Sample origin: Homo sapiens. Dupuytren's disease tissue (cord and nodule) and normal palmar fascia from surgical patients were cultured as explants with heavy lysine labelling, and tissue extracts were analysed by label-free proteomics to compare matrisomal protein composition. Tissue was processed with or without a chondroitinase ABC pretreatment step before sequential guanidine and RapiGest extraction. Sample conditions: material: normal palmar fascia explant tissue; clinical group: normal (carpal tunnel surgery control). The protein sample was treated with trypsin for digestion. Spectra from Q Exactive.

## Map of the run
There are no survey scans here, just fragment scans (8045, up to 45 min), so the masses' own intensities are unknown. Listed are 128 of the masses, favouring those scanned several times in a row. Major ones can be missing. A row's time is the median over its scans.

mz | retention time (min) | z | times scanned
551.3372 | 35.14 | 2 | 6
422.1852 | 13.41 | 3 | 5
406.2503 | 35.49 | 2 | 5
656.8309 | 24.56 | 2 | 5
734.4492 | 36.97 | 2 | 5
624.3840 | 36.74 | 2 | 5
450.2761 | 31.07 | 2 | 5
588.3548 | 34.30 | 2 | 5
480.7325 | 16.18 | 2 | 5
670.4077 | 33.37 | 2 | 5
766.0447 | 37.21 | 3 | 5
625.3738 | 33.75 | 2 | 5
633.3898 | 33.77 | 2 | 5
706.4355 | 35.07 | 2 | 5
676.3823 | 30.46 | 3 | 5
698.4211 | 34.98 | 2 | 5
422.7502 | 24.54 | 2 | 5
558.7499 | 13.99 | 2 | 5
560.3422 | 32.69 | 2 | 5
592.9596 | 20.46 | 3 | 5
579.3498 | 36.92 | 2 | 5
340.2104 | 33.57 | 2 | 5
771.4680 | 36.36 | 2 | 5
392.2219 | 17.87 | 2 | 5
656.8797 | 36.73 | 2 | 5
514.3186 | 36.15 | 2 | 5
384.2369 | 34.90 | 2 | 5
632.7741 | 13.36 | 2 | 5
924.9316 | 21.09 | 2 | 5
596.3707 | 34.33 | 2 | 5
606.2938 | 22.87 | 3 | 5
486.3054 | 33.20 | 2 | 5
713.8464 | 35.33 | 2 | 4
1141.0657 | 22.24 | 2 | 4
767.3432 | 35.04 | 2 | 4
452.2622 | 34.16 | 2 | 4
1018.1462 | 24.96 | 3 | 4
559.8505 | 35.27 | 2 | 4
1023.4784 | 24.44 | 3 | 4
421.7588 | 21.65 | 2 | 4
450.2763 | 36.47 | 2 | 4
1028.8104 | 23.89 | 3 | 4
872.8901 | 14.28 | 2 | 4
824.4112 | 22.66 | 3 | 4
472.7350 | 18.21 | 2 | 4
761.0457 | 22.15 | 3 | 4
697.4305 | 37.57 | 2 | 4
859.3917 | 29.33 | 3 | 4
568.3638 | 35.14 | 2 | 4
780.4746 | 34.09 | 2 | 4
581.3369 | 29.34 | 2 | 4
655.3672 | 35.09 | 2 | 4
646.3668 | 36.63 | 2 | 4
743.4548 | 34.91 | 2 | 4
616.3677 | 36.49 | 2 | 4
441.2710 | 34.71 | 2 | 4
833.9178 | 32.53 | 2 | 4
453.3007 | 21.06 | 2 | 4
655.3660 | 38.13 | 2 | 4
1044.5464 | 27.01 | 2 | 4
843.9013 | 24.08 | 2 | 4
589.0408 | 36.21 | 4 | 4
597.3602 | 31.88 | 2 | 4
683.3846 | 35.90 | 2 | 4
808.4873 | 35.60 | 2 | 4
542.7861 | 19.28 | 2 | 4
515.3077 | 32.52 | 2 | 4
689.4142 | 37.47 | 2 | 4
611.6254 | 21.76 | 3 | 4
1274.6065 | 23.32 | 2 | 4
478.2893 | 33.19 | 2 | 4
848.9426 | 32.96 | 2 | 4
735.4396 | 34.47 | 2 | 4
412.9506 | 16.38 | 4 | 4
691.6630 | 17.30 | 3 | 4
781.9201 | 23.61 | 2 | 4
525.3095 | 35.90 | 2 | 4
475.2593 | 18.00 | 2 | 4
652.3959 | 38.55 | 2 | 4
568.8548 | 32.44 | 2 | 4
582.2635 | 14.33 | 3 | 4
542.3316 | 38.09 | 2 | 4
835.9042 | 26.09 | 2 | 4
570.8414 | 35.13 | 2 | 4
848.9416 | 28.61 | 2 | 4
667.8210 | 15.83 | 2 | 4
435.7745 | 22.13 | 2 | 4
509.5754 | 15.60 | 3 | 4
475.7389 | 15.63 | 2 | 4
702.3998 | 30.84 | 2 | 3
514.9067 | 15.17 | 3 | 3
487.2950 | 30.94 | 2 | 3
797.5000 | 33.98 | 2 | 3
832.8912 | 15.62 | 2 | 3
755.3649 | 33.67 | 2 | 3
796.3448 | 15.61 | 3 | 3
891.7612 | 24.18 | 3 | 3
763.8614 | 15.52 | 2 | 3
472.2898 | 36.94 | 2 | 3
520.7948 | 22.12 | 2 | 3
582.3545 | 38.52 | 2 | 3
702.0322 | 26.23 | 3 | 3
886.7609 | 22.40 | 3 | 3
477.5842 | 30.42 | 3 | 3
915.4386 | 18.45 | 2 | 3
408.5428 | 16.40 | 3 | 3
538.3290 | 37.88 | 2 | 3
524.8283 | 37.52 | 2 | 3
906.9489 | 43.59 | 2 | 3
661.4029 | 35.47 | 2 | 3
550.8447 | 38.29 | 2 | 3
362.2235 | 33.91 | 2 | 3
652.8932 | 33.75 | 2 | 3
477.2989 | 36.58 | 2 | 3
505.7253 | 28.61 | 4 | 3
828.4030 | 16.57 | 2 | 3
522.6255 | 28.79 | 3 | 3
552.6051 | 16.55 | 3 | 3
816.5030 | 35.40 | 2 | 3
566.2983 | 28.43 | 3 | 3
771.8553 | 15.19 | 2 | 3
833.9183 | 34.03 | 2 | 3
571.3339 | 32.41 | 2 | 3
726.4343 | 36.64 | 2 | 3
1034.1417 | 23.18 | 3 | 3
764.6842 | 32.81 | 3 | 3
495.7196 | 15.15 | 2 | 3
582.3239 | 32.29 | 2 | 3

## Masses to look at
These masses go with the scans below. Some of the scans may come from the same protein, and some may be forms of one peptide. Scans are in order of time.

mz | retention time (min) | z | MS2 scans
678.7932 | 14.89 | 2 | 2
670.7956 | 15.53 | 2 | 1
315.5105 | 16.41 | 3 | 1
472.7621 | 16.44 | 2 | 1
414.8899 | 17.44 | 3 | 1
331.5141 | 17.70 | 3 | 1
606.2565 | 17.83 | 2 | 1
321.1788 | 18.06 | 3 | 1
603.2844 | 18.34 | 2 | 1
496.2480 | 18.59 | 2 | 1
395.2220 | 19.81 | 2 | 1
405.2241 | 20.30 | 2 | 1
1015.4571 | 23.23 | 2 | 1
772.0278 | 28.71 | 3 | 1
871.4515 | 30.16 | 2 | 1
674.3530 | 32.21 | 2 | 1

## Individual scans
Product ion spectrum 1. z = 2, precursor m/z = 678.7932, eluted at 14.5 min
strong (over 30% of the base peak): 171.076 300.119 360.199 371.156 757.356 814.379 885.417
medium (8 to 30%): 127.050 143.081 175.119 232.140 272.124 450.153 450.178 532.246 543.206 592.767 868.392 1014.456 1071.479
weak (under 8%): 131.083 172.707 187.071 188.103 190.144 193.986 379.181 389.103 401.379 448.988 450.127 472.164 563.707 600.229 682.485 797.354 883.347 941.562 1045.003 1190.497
Annotated peaks:
175.119,y1 +R
232.140,y2 +G
360.199,y3 +Q
532.246,y5 +GD
757.356,y7 +PQ
379.181,y7++
814.379,y8 +G
885.417,y9 +A
1014.456,y10 +E
1071.479,y11 +G
592.767,y12++ +P(ox)
472.164,b5
543.206,b6 +A
600.229,b7 +G
797.354,y8-NH3
868.392,y9-NH3
143.081,P(ox)G-CO internal
171.076,P(ox)G internal
187.071,GE internal
300.119,P(ox)GE internal
371.156,P(ox)GEA internal
Candidate sequences: {"GDP(ox)GEAGPQGDQGR": 0.90}
From: Collagen alpha-1(VI) chain (COL6A1, P12109)

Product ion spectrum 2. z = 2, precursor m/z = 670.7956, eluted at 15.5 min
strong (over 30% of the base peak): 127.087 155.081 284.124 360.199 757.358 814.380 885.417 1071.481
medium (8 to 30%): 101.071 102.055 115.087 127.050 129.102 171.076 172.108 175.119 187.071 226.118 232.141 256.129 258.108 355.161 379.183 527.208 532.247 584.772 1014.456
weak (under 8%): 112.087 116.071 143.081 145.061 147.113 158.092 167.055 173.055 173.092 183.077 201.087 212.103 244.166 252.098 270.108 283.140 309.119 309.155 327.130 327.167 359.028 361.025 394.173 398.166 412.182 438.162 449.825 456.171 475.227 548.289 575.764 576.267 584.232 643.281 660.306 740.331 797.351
Relative to scan 1, the neutral mass is about 16.00 Da lighter. Recurring here: scan 1's y3, y5, y7, y7++, y8, y9, y10 and y11. Moved by the same mass, divided by the ion's charge: scan 1's b5 to 456.171, b6 to 527.208, b7 to 584.232, y12++ to 584.772.
Annotated peaks:
175.119,y1 +R
232.141,y2 +G
360.199,y3 +Q
475.227,y4 +D
532.247,y5 +G
660.306,y6 +Q
757.358,y7 +P
379.183,y7++
814.380,y8 +G
885.417,y9 +A
1014.456,y10 +E
1071.481,y11 +G
584.772,y12++ +P
173.055,b2 +GD
270.108,b3 +P
327.130,b4 +G
456.171,b5 +E
527.208,b6 +A
584.232,b7 +G
158.092,y1-NH3
643.281,y6-NH3
740.331,y7-NH3
797.351,y8-NH3
575.764,y12-H2O++
252.098,b3-H2O
309.119,b4-H2O
438.162,b5-H2O
145.061,a2
127.087,PG-CO internal
155.081,PG internal
173.092,EA-CO internal
183.077,EA-H2O internal
187.071,GE internal
201.087,EA internal
226.118,PQ internal
258.108,GEA internal
283.140,GPQ internal
284.124,PGE internal
355.161,PGEA internal
398.166,PQGD internal
412.182,PGEAG internal
101.071,Q immonium
102.055,E immonium
112.087,R-NH3 immonium
Candidate sequences: {"GDPGEAGPQGDQGR": 0.99}
From: Collagen alpha-1(VI) chain (COL6A1, P12109)

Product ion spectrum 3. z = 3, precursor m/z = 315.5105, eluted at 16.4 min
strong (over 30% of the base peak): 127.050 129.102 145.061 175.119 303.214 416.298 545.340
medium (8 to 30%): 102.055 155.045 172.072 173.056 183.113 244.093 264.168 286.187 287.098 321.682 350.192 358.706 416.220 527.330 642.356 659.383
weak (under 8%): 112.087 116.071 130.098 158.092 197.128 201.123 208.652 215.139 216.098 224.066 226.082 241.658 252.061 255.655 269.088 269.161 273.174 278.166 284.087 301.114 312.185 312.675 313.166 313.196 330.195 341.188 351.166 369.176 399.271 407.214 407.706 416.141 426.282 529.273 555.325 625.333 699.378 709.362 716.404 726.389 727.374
Annotated peaks:
175.119,y1 +R
303.214,y2 +K
416.298,y3 +I
208.652,y3++
545.340,y4 +E
273.174,y4++
659.383,y5 +N
330.195,y5++
716.404,y6 +G
358.706,y6++
416.220,y7++ +D
158.092,y1-NH3
286.187,y2-NH3
399.271,y3-NH3
527.330,y4-H2O
264.168,y4-H2O++
642.356,y5-NH3
321.682,y5-NH3++
699.378,y6-NH3
350.192,y6-NH3++
407.214,y7-H2O++
407.706,y7-NH3++
201.123,a2
145.061,DG-CO internal
172.072,GN internal
173.056,DG internal
216.098,NE-CO internal
226.082,NE-H2O internal
244.093,NE internal
287.098,DGN internal
301.114,GNE internal
416.141,DGNE internal
102.055,E immonium
112.087,R-NH3 immonium
Candidate sequences: {"LDGNEIKR": 0.99}
From: Fibromodulin (FMOD, Q06828)

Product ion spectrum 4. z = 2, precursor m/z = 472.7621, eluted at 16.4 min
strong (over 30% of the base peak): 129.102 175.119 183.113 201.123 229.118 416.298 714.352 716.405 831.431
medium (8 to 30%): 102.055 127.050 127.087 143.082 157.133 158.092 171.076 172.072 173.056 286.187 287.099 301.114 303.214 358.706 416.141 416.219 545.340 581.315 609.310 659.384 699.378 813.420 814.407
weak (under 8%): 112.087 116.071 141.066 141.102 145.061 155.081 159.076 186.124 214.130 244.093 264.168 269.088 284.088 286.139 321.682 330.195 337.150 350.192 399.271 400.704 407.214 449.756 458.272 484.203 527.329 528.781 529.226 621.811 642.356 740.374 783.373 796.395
The same neutral mass as scan 3, at another charge and at about the same time. Shared peaks include that scan's y2, y3, y4, y5, y5++, y6, y6++ and y7++.
Annotated peaks:
175.119,y1 +R
303.214,y2 +K
416.298,y3 +I
545.340,y4 +E
659.384,y5 +N
330.195,y5++
716.405,y6 +G
358.706,y6++
831.431,y7 +D
416.219,y7++
229.118,b2 +LD
286.139,b3 +G
529.226,b5 +NE
158.092,y1-NH3
286.187,y2-NH3
399.271,y3-NH3
527.329,y4-H2O
264.168,y4-H2O++
642.356,y5-NH3
321.682,y5-NH3++
699.378,y6-NH3
350.192,y6-NH3++
813.420,y7-H2O
814.407,y7-NH3
407.214,y7-H2O++
201.123,a2
145.061,DG-CO internal
172.072,GN internal
173.056,DG internal
244.093,NE internal
287.099,DGN internal
301.114,GNE internal
416.141,DGNE internal
102.055,E immonium
112.087,R-NH3 immonium
Candidate sequences: {"LDGNEIKR": 0.99}
From: Fibromodulin (FMOD, Q06828)

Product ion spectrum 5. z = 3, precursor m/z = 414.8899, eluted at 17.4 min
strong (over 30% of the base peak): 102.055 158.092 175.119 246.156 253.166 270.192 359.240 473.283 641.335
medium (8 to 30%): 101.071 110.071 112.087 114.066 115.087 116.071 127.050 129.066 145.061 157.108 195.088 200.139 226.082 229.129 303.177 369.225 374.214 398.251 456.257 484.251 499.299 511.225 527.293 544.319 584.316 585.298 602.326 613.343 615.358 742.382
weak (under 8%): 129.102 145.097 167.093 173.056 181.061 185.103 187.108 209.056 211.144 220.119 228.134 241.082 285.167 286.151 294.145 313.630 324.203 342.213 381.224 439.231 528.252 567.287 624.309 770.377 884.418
Annotated peaks:
175.119,y1 +R
246.156,y2 +A
359.240,y3 +L
473.283,y4 +N
602.326,y5 +E
270.192,b2 +LR
398.251,b3 +Q
527.293,b4 +E
641.335,b5 +N
770.377,b6 +E
884.418,b7 +N
157.108,y1-H2O
158.092,y1-NH3
229.129,y2-NH3
342.213,y3-NH3
456.257,y4-NH3
584.316,y5-H2O
585.298,y5-NH3
253.166,b2-NH3
381.224,b3-NH3
624.309,b5-NH3
499.299,a4
613.343,a5
742.382,a6
200.139,NL-CO internal
228.134,NL internal
285.167,RQ internal
528.252,RQEN internal
101.071,Q immonium
102.055,E immonium
112.087,R-NH3 immonium
Candidate sequences: {"LRQENENLAR": 0.99}
From: Myocilin (MYOC, Q99972)

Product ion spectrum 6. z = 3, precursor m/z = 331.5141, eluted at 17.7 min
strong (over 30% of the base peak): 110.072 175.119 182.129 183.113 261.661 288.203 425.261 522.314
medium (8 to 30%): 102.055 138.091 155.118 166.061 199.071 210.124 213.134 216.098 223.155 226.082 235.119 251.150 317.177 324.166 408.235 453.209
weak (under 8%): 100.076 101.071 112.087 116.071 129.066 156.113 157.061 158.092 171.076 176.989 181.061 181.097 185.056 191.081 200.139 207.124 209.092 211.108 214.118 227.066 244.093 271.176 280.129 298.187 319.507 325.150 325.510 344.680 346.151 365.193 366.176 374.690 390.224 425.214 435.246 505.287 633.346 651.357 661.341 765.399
Annotated peaks:
175.119,y1 +R
288.203,y2 +I
425.261,y3 +H
213.134,y3++
522.314,y4 +P
261.661,y4++
651.357,y5 +E
765.399,y6 +N
158.092,y1-NH3
271.176,y2-NH3
408.235,y3-NH3
505.287,y4-NH3
633.346,y5-H2O
317.177,y5-H2O++
374.690,y6-NH3++
210.124,b2-H2O
211.108,b2-NH3
324.166,b3-H2O
325.150,b3-NH3
453.209,b4-H2O
101.071,a1
200.139,a2
325.510,prec-H2O+++
207.124,PH-CO internal
214.118,VN internal
216.098,NE-CO internal
223.155,HI-CO internal
226.082,NE-H2O internal
235.119,PH internal
244.093,NE internal
251.150,HI internal
102.055,E immonium
110.072,H immonium
112.087,R-NH3 immonium
Candidate sequences: {"QVNEPHIR": 0.99}
From: Collagen alpha-1(VI) chain (COL6A1, P12109)

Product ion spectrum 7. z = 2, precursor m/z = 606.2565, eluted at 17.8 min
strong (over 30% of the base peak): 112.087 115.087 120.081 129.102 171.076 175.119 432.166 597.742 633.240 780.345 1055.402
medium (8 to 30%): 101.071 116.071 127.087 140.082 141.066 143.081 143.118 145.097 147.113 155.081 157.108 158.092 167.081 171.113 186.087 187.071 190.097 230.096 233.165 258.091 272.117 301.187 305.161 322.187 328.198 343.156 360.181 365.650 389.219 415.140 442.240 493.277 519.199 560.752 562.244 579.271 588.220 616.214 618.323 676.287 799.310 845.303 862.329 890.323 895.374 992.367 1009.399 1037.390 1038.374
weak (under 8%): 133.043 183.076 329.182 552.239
Annotated peaks:
175.119,y1 +R
322.187,y2 +F
579.271,y4 +PC(cam)
780.345,y6 +SN
895.374,y7 +D
1055.402,y8 +C(cam)
432.166,b3 +RC(cam)D
519.199,b4 +S
633.240,b5 +N
365.650,b6++ +P
890.323,b7 +C(cam)
1037.390,b8 +F
157.108,y1-H2O
158.092,y1-NH3
305.161,y2-NH3
562.244,y4-NH3
676.287,y5-NH3
1038.374,y8-NH3
415.140,b3-NH3
616.214,b5-NH3
862.329,a7
1009.399,a8
597.742,prec-NH3++
230.096,PC(cam)-CO internal
258.091,PC(cam) internal
112.087,R-NH3 immonium
120.081,F immonium
133.043,C(cam) immonium
Candidate sequences: {"RC(cam)DSNPC(cam)FR": 0.99}
From: Thrombospondin-4 (THBS4, P35443)

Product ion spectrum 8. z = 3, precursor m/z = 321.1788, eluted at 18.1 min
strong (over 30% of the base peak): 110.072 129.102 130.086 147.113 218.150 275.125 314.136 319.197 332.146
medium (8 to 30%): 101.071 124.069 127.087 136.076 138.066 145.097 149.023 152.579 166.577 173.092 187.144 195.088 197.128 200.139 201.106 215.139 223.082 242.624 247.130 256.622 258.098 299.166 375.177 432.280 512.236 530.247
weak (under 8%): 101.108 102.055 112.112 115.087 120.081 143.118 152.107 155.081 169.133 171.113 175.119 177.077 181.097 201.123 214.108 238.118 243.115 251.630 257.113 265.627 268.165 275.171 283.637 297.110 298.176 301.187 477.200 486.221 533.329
Annotated peaks:
147.113,y1 +K
218.150,y2 +A
319.197,y3 +T
432.280,y4 +I
533.329,y5 +T
275.125,b2 +HH
138.066,b2++
332.146,b3 +G
166.577,b3++
530.247,b5 +PT
265.627,b5++
129.102,y1-H2O
130.086,y1-NH3
200.139,y2-H2O
201.123,y2-NH3
301.187,y3-H2O
257.113,b2-H2O
314.136,b3-H2O
512.236,b5-H2O
256.622,b5-H2O++
247.130,a2
127.087,GP-CO internal
145.097,TA-CO internal
155.081,GP internal
173.092,TA internal
187.144,TI-CO internal
195.088,HG internal
197.128,TI-H2O internal
215.139,TI internal
101.108,K immonium
110.072,H immonium
Candidate sequences: {"HHGPTITAK": 0.99}
From: Protein AMBP (AMBP, P02760)

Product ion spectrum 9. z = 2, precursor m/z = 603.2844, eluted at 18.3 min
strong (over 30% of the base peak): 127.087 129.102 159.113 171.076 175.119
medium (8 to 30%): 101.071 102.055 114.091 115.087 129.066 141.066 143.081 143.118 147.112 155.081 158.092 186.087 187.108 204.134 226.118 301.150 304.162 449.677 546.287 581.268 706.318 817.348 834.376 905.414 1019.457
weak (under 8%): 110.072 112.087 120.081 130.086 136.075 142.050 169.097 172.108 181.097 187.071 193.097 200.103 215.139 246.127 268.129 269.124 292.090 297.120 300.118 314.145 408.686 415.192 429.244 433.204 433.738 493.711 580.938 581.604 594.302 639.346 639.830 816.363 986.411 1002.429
Annotated peaks:
175.119,y1 +R
304.162,y2 +E
433.204,y3 +E
546.287,y4 +I
706.318,y5 +C(cam)
834.376,y6 +Q
905.414,y7 +A
1019.457,y8 +N
187.108,b2 +SV
301.150,b3 +N
158.092,y1-NH3
415.192,y3-H2O
816.363,y6-H2O
817.348,y6-NH3
408.686,y6-H2O++
1002.429,y8-NH3
169.097,b2-H2O
159.113,a2
172.108,AQ-CO internal
186.087,NA internal
200.103,AQ internal
314.145,NAQ internal
101.071,Q immonium
102.055,E immonium
112.087,R-NH3 immonium
Candidate sequences: {"SVNAQC(cam)IEER": 0.99}
From: Thrombospondin-4 (THBS4, P35443)

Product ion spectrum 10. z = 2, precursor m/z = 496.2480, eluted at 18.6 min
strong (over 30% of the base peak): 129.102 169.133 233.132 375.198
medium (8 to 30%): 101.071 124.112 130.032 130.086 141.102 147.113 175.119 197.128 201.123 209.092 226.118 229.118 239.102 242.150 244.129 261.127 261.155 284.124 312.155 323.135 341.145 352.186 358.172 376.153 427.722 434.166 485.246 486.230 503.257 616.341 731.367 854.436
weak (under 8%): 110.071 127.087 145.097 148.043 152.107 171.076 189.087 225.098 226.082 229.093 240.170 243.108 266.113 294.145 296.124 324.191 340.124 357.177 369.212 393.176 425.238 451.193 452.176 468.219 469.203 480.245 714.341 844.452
Annotated peaks:
147.113,y1 +K
261.155,y2 +N
375.198,y3 +N
503.257,y4 +Q
616.341,y5 +L
731.367,y6 +D
844.452,y7 +L
261.127,b2 +M(ox)L
376.153,b3 +D
129.102,y1-H2O
130.086,y1-NH3
244.129,y2-NH3
358.172,y3-NH3
485.246,y4-H2O
486.230,y4-NH3
714.341,y6-NH3
197.128,b2-CH4SO
312.155,b3-CH4SO
425.238,b4-CH4SO
233.132,a2
357.177,DLQ internal
101.071,Q immonium
Candidate sequences: {"M(ox)LDLQNNK": 0.99}
From: Asporin (ASPN, Q9BXN1)

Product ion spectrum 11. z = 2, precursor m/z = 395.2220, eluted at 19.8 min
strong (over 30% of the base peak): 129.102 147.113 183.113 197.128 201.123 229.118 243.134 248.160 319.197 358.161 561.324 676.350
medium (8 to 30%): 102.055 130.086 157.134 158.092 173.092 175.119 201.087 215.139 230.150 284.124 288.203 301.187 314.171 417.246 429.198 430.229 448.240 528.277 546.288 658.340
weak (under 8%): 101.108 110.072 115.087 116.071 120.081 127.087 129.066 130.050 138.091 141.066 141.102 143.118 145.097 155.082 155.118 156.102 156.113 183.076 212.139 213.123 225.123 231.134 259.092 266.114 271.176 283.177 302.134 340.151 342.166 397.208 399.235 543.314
Annotated peaks:
147.113,y1 +K
248.160,y2 +T
319.197,y3 +A
448.240,y4 +E
561.324,y5 +L
676.350,y6 +D
229.118,b2 +LD
129.102,y1-H2O
130.086,y1-NH3
230.150,y2-H2O
231.134,y2-NH3
301.187,y3-H2O
430.229,y4-H2O
543.314,y5-H2O
658.340,y6-H2O
201.123,a2
145.097,AT-CO internal
155.082,AT-H2O internal
173.092,AT internal
183.076,EA-H2O internal
201.087,EA internal
215.139,LE-CO internal
225.123,LE-H2O internal
243.134,LE internal
284.124,EAT-H2O internal
302.134,EAT internal
314.171,LEA internal
340.151,DLE-H2O internal
358.161,DLE internal
429.198,DLEA internal
101.108,K immonium
102.055,E immonium
Candidate sequences: {"LDLEATK": 0.99}
From: Myocilin (MYOC, Q99972)

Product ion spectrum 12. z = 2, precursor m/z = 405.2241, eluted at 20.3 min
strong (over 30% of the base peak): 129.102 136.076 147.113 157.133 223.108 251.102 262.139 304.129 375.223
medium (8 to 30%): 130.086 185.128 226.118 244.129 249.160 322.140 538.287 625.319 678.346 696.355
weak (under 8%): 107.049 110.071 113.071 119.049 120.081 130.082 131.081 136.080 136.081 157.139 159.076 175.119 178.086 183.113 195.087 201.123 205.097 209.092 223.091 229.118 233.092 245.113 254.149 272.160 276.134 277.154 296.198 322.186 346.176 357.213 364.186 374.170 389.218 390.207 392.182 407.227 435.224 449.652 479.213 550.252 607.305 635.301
Annotated peaks:
147.113,y1 +K
262.139,y2 +D
375.223,y3 +L
538.287,y4 +Y
625.319,y5 +S
696.355,y6 +A
185.128,b2 +LA
272.160,b3 +S
435.224,b4 +Y
129.102,y1-H2O
130.086,y1-NH3
244.129,y2-H2O
245.113,y2-NH3
357.213,y3-H2O
607.305,y5-H2O
678.346,y6-H2O
254.149,b3-H2O
157.133,a2
407.227,a4
131.081,AS-CO internal
159.076,AS internal
201.123,LD-CO internal
223.108,SY-CO internal
229.118,LD internal
233.092,SY-H2O internal
249.160,YL-CO internal
251.102,SY internal
277.154,YL internal
304.129,ASY-H2O internal
322.140,ASY internal
346.176,SYL-H2O internal
364.186,SYL internal
392.182,YLD internal
479.213,SYLD internal
136.076,Y immonium
Candidate sequences: {"LASYLDK": 0.99}
From: Keratin, type I cytoskeletal 10 (KRT10, P13645) (or a close relative), a common contaminant

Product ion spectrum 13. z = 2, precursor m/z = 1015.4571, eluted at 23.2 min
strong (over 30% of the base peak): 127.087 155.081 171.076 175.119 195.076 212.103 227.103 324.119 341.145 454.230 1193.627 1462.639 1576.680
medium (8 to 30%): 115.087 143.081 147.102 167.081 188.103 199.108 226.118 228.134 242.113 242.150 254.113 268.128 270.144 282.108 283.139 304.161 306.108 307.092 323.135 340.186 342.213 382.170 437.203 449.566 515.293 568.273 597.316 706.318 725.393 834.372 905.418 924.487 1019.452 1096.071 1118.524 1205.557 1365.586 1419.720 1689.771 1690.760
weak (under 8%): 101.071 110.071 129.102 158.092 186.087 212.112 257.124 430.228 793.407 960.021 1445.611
Compared with scan 9, the neutral mass is about 824.35 Da heavier. Shared peaks include scan 9's y1, y2, y5, y6, y7 and y8.
Annotated peaks:
175.119,y1 +R
304.161,y2 +E
706.318,y5 +C(cam)IE
834.372,y6 +Q
905.418,y7 +A
1019.452,y8 +N
1118.524,y9 +V
1205.557,y10 +S
1365.586,y11 +C(cam)
1462.639,y12 +P
1576.680,y13 +N
1689.771,y14 +L
212.103,b2 +NP
341.145,b3 +E
454.230,b4 +L
568.273,b5 +N
158.092,y1-NH3
1445.611,y12-NH3
195.076,b2-NH3
323.135,b3-H2O
324.119,b3-NH3
437.203,b4-NH3
186.087,NA internal
199.108,PE-CO internal
227.103,PE internal
228.134,LN internal
340.186,PEL internal
101.071,Q immonium
Candidate sequences: {"NPELNPC(cam)SVNAQC(cam)IEER": 0.99}
From: Thrombospondin-4 (THBS4, P35443)

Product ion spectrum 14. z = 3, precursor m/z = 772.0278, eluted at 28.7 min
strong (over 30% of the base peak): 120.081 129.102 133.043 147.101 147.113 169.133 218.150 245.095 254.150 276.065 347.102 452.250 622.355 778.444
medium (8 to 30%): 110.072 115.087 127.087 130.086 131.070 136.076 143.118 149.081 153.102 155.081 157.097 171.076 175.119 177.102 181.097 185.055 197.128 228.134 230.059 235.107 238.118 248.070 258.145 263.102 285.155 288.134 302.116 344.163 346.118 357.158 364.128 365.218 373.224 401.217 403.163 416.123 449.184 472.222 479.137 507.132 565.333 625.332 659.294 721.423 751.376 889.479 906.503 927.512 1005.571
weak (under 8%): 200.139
Annotated peaks:
147.113,y1 +K
218.150,y2 +A
365.218,y3 +F
452.250,y4 +S
565.333,y5 +I
622.355,y6 +G
721.423,y7 +V
778.444,y8 +G
906.503,y9 +Q
1005.571,y10 +V
625.332,y12++ +PM(ox)
276.065,b2 +C(cam)D
347.102,b3 +A
507.132,b4 +C(cam)
129.102,y1-H2O
130.086,y1-NH3
200.139,y2-H2O
889.479,y9-NH3
133.043,a1
248.070,a2
479.137,a4
127.087,GP-CO internal
155.081,GP internal
157.097,VG internal
169.133,PV-CO internal
197.128,PV internal
228.134,VQ internal
235.107,SF internal
245.095,PM(ox) internal
254.150,PVG internal
258.145,GIS internal
285.155,VQG internal
302.116,GPM(ox) internal
344.163,PM(ox)V internal
357.158,C(cam)PV internal
401.217,PVGF internal
403.163,TGPM(ox) internal
472.222,PM(ox)VQ internal
120.081,F immonium
Candidate sequences: {"C(cam)DAC(cam)PVGFTGPM(ox)VQGVGISFAK": 0.99}
From: Thrombospondin-4 (THBS4, P35443)

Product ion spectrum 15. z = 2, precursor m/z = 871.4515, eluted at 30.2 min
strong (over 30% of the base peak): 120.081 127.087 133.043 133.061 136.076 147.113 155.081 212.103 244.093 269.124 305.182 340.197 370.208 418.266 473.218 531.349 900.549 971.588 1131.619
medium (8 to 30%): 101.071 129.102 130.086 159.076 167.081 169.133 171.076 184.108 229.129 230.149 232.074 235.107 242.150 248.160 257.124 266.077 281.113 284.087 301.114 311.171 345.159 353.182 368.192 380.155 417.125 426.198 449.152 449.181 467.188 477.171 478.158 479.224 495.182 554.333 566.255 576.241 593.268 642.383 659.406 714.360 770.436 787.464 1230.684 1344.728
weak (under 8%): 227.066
Annotated peaks:
147.113,y1 +K
248.160,y2 +T
305.182,y3 +G
418.266,y4 +L
531.349,y5 +I
659.406,y6 +Q
787.464,y7 +Q
900.549,y8 +L
971.588,y9 +A
1131.619,y10 +C(cam)
1230.684,y11 +V
1344.728,y12 +N
244.093,b2 +DQ
301.114,b3 +G
129.102,y1-H2O
130.086,y1-NH3
230.149,y2-H2O
642.383,y6-NH3
770.436,y7-NH3
227.066,b2-NH3
284.087,b3-NH3
380.155,b4-H2O
495.182,b5-NH3
593.268,b6-H2O
127.087,GP-CO internal
155.081,GP internal
159.076,GT internal
184.108,PN-CO internal
212.103,PN internal
229.129,QQ-CO internal
232.074,C(cam)A internal
242.150,LQ internal
257.124,QQ internal
269.124,GPN internal
311.171,PNV internal
345.159,C(cam)AL internal
368.192,GPNV internal
370.208,LQQ internal
473.218,C(cam)ALQ internal
101.071,Q immonium
133.043,C(cam) immonium
Candidate sequences: {"DQGPNVC(cam)ALQQILGTK": 0.99}
From: Periostin (POSTN, Q15063)

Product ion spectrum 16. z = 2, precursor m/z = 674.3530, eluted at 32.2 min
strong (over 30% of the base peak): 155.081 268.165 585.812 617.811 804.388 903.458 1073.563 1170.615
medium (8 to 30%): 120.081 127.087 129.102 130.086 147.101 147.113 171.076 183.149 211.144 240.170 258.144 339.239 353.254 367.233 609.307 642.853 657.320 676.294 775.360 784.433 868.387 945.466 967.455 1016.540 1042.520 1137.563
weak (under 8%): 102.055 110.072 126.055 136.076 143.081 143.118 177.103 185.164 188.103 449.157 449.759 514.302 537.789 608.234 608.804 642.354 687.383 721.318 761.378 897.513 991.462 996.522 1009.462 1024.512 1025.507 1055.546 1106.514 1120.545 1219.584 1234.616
Annotated peaks:
147.113,y1 +K
608.234,y4 +YM(ox)E(na)
721.318,y5 +L
868.387,y6 +F
967.455,y7 +V
1137.563,y9 +GL
1234.616,y10 +P
617.811,y10++
211.144,b2 +LP
268.165,b3 +G
129.102,y1-H2O
130.086,y1-NH3
657.320,y5-CH4SO
804.388,y6-CH4SO
903.458,y7-CH4SO
1016.540,y8-CH4SO
1073.563,y9-CH4SO
1170.615,y10-CH4SO
585.812,y10-CH4SO++
608.804,y10-H2O++
183.149,a2
240.170,a3
642.354,prec-CH4SO++
367.233,PGLV internal
514.302,PGLVF internal
120.081,F immonium
136.076,Y immonium
Candidate sequences: {"LPGLVFLYM(ox)EK and a sodium ion in place of a proton (+21.982 Da), position not fixed by the fragments": 0.90}
From: Prolargin (PRELP, P51888)

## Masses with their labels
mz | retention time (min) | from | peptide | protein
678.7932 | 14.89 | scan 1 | GDP(ox)GEAGPQGDQGR | COL6A1
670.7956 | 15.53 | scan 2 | GDPGEAGPQGDQGR | COL6A1
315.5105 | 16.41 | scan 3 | LDGNEIKR | FMOD
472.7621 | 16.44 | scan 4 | LDGNEIKR | FMOD
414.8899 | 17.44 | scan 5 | LRQENENLAR | MYOC
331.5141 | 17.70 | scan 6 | QVNEPHIR | COL6A1
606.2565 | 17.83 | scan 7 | RC(cam)DSNPC(cam)FR | THBS4
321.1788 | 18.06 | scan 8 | HHGPTITAK | AMBP
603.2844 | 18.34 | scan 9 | SVNAQC(cam)IEER | THBS4
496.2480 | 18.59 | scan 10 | M(ox)LDLQNNK | ASPN
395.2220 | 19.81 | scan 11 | LDLEATK | MYOC
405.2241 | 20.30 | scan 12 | LASYLDK | KRT10 (or a close relative), a contaminant
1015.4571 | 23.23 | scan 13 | NPELNPC(cam)SVNAQC(cam)IEER | THBS4
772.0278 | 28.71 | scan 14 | C(cam)DAC(cam)PVGFTGPM(ox)VQGVGISFAK | THBS4
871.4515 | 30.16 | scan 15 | DQGPNVC(cam)ALQQILGTK | POSTN
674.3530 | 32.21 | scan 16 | LPGLVFLYM(ox)EK with a sodium ion in place of a proton (+21.982 Da); the site is not settled | PRELP

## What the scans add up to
- Scans 1, 2 and 6: 2 peptides of Collagen alpha-1(VI) chain (COL6A1, P12109). These scans cover residues 443-456 and 977-984 of its 1028 residues.
- Scans 5 and 11: 2 peptides of Myocilin (MYOC, Q99972). These scans cover residues 83-89 and 159-168 of its 504 residues.
- Scans 7, 9, 13 and 14: 4 peptides of Thrombospondin-4 (THBS4, P35443). These scans cover residues 289-297, 350-371 and 426-442 of its 961 residues.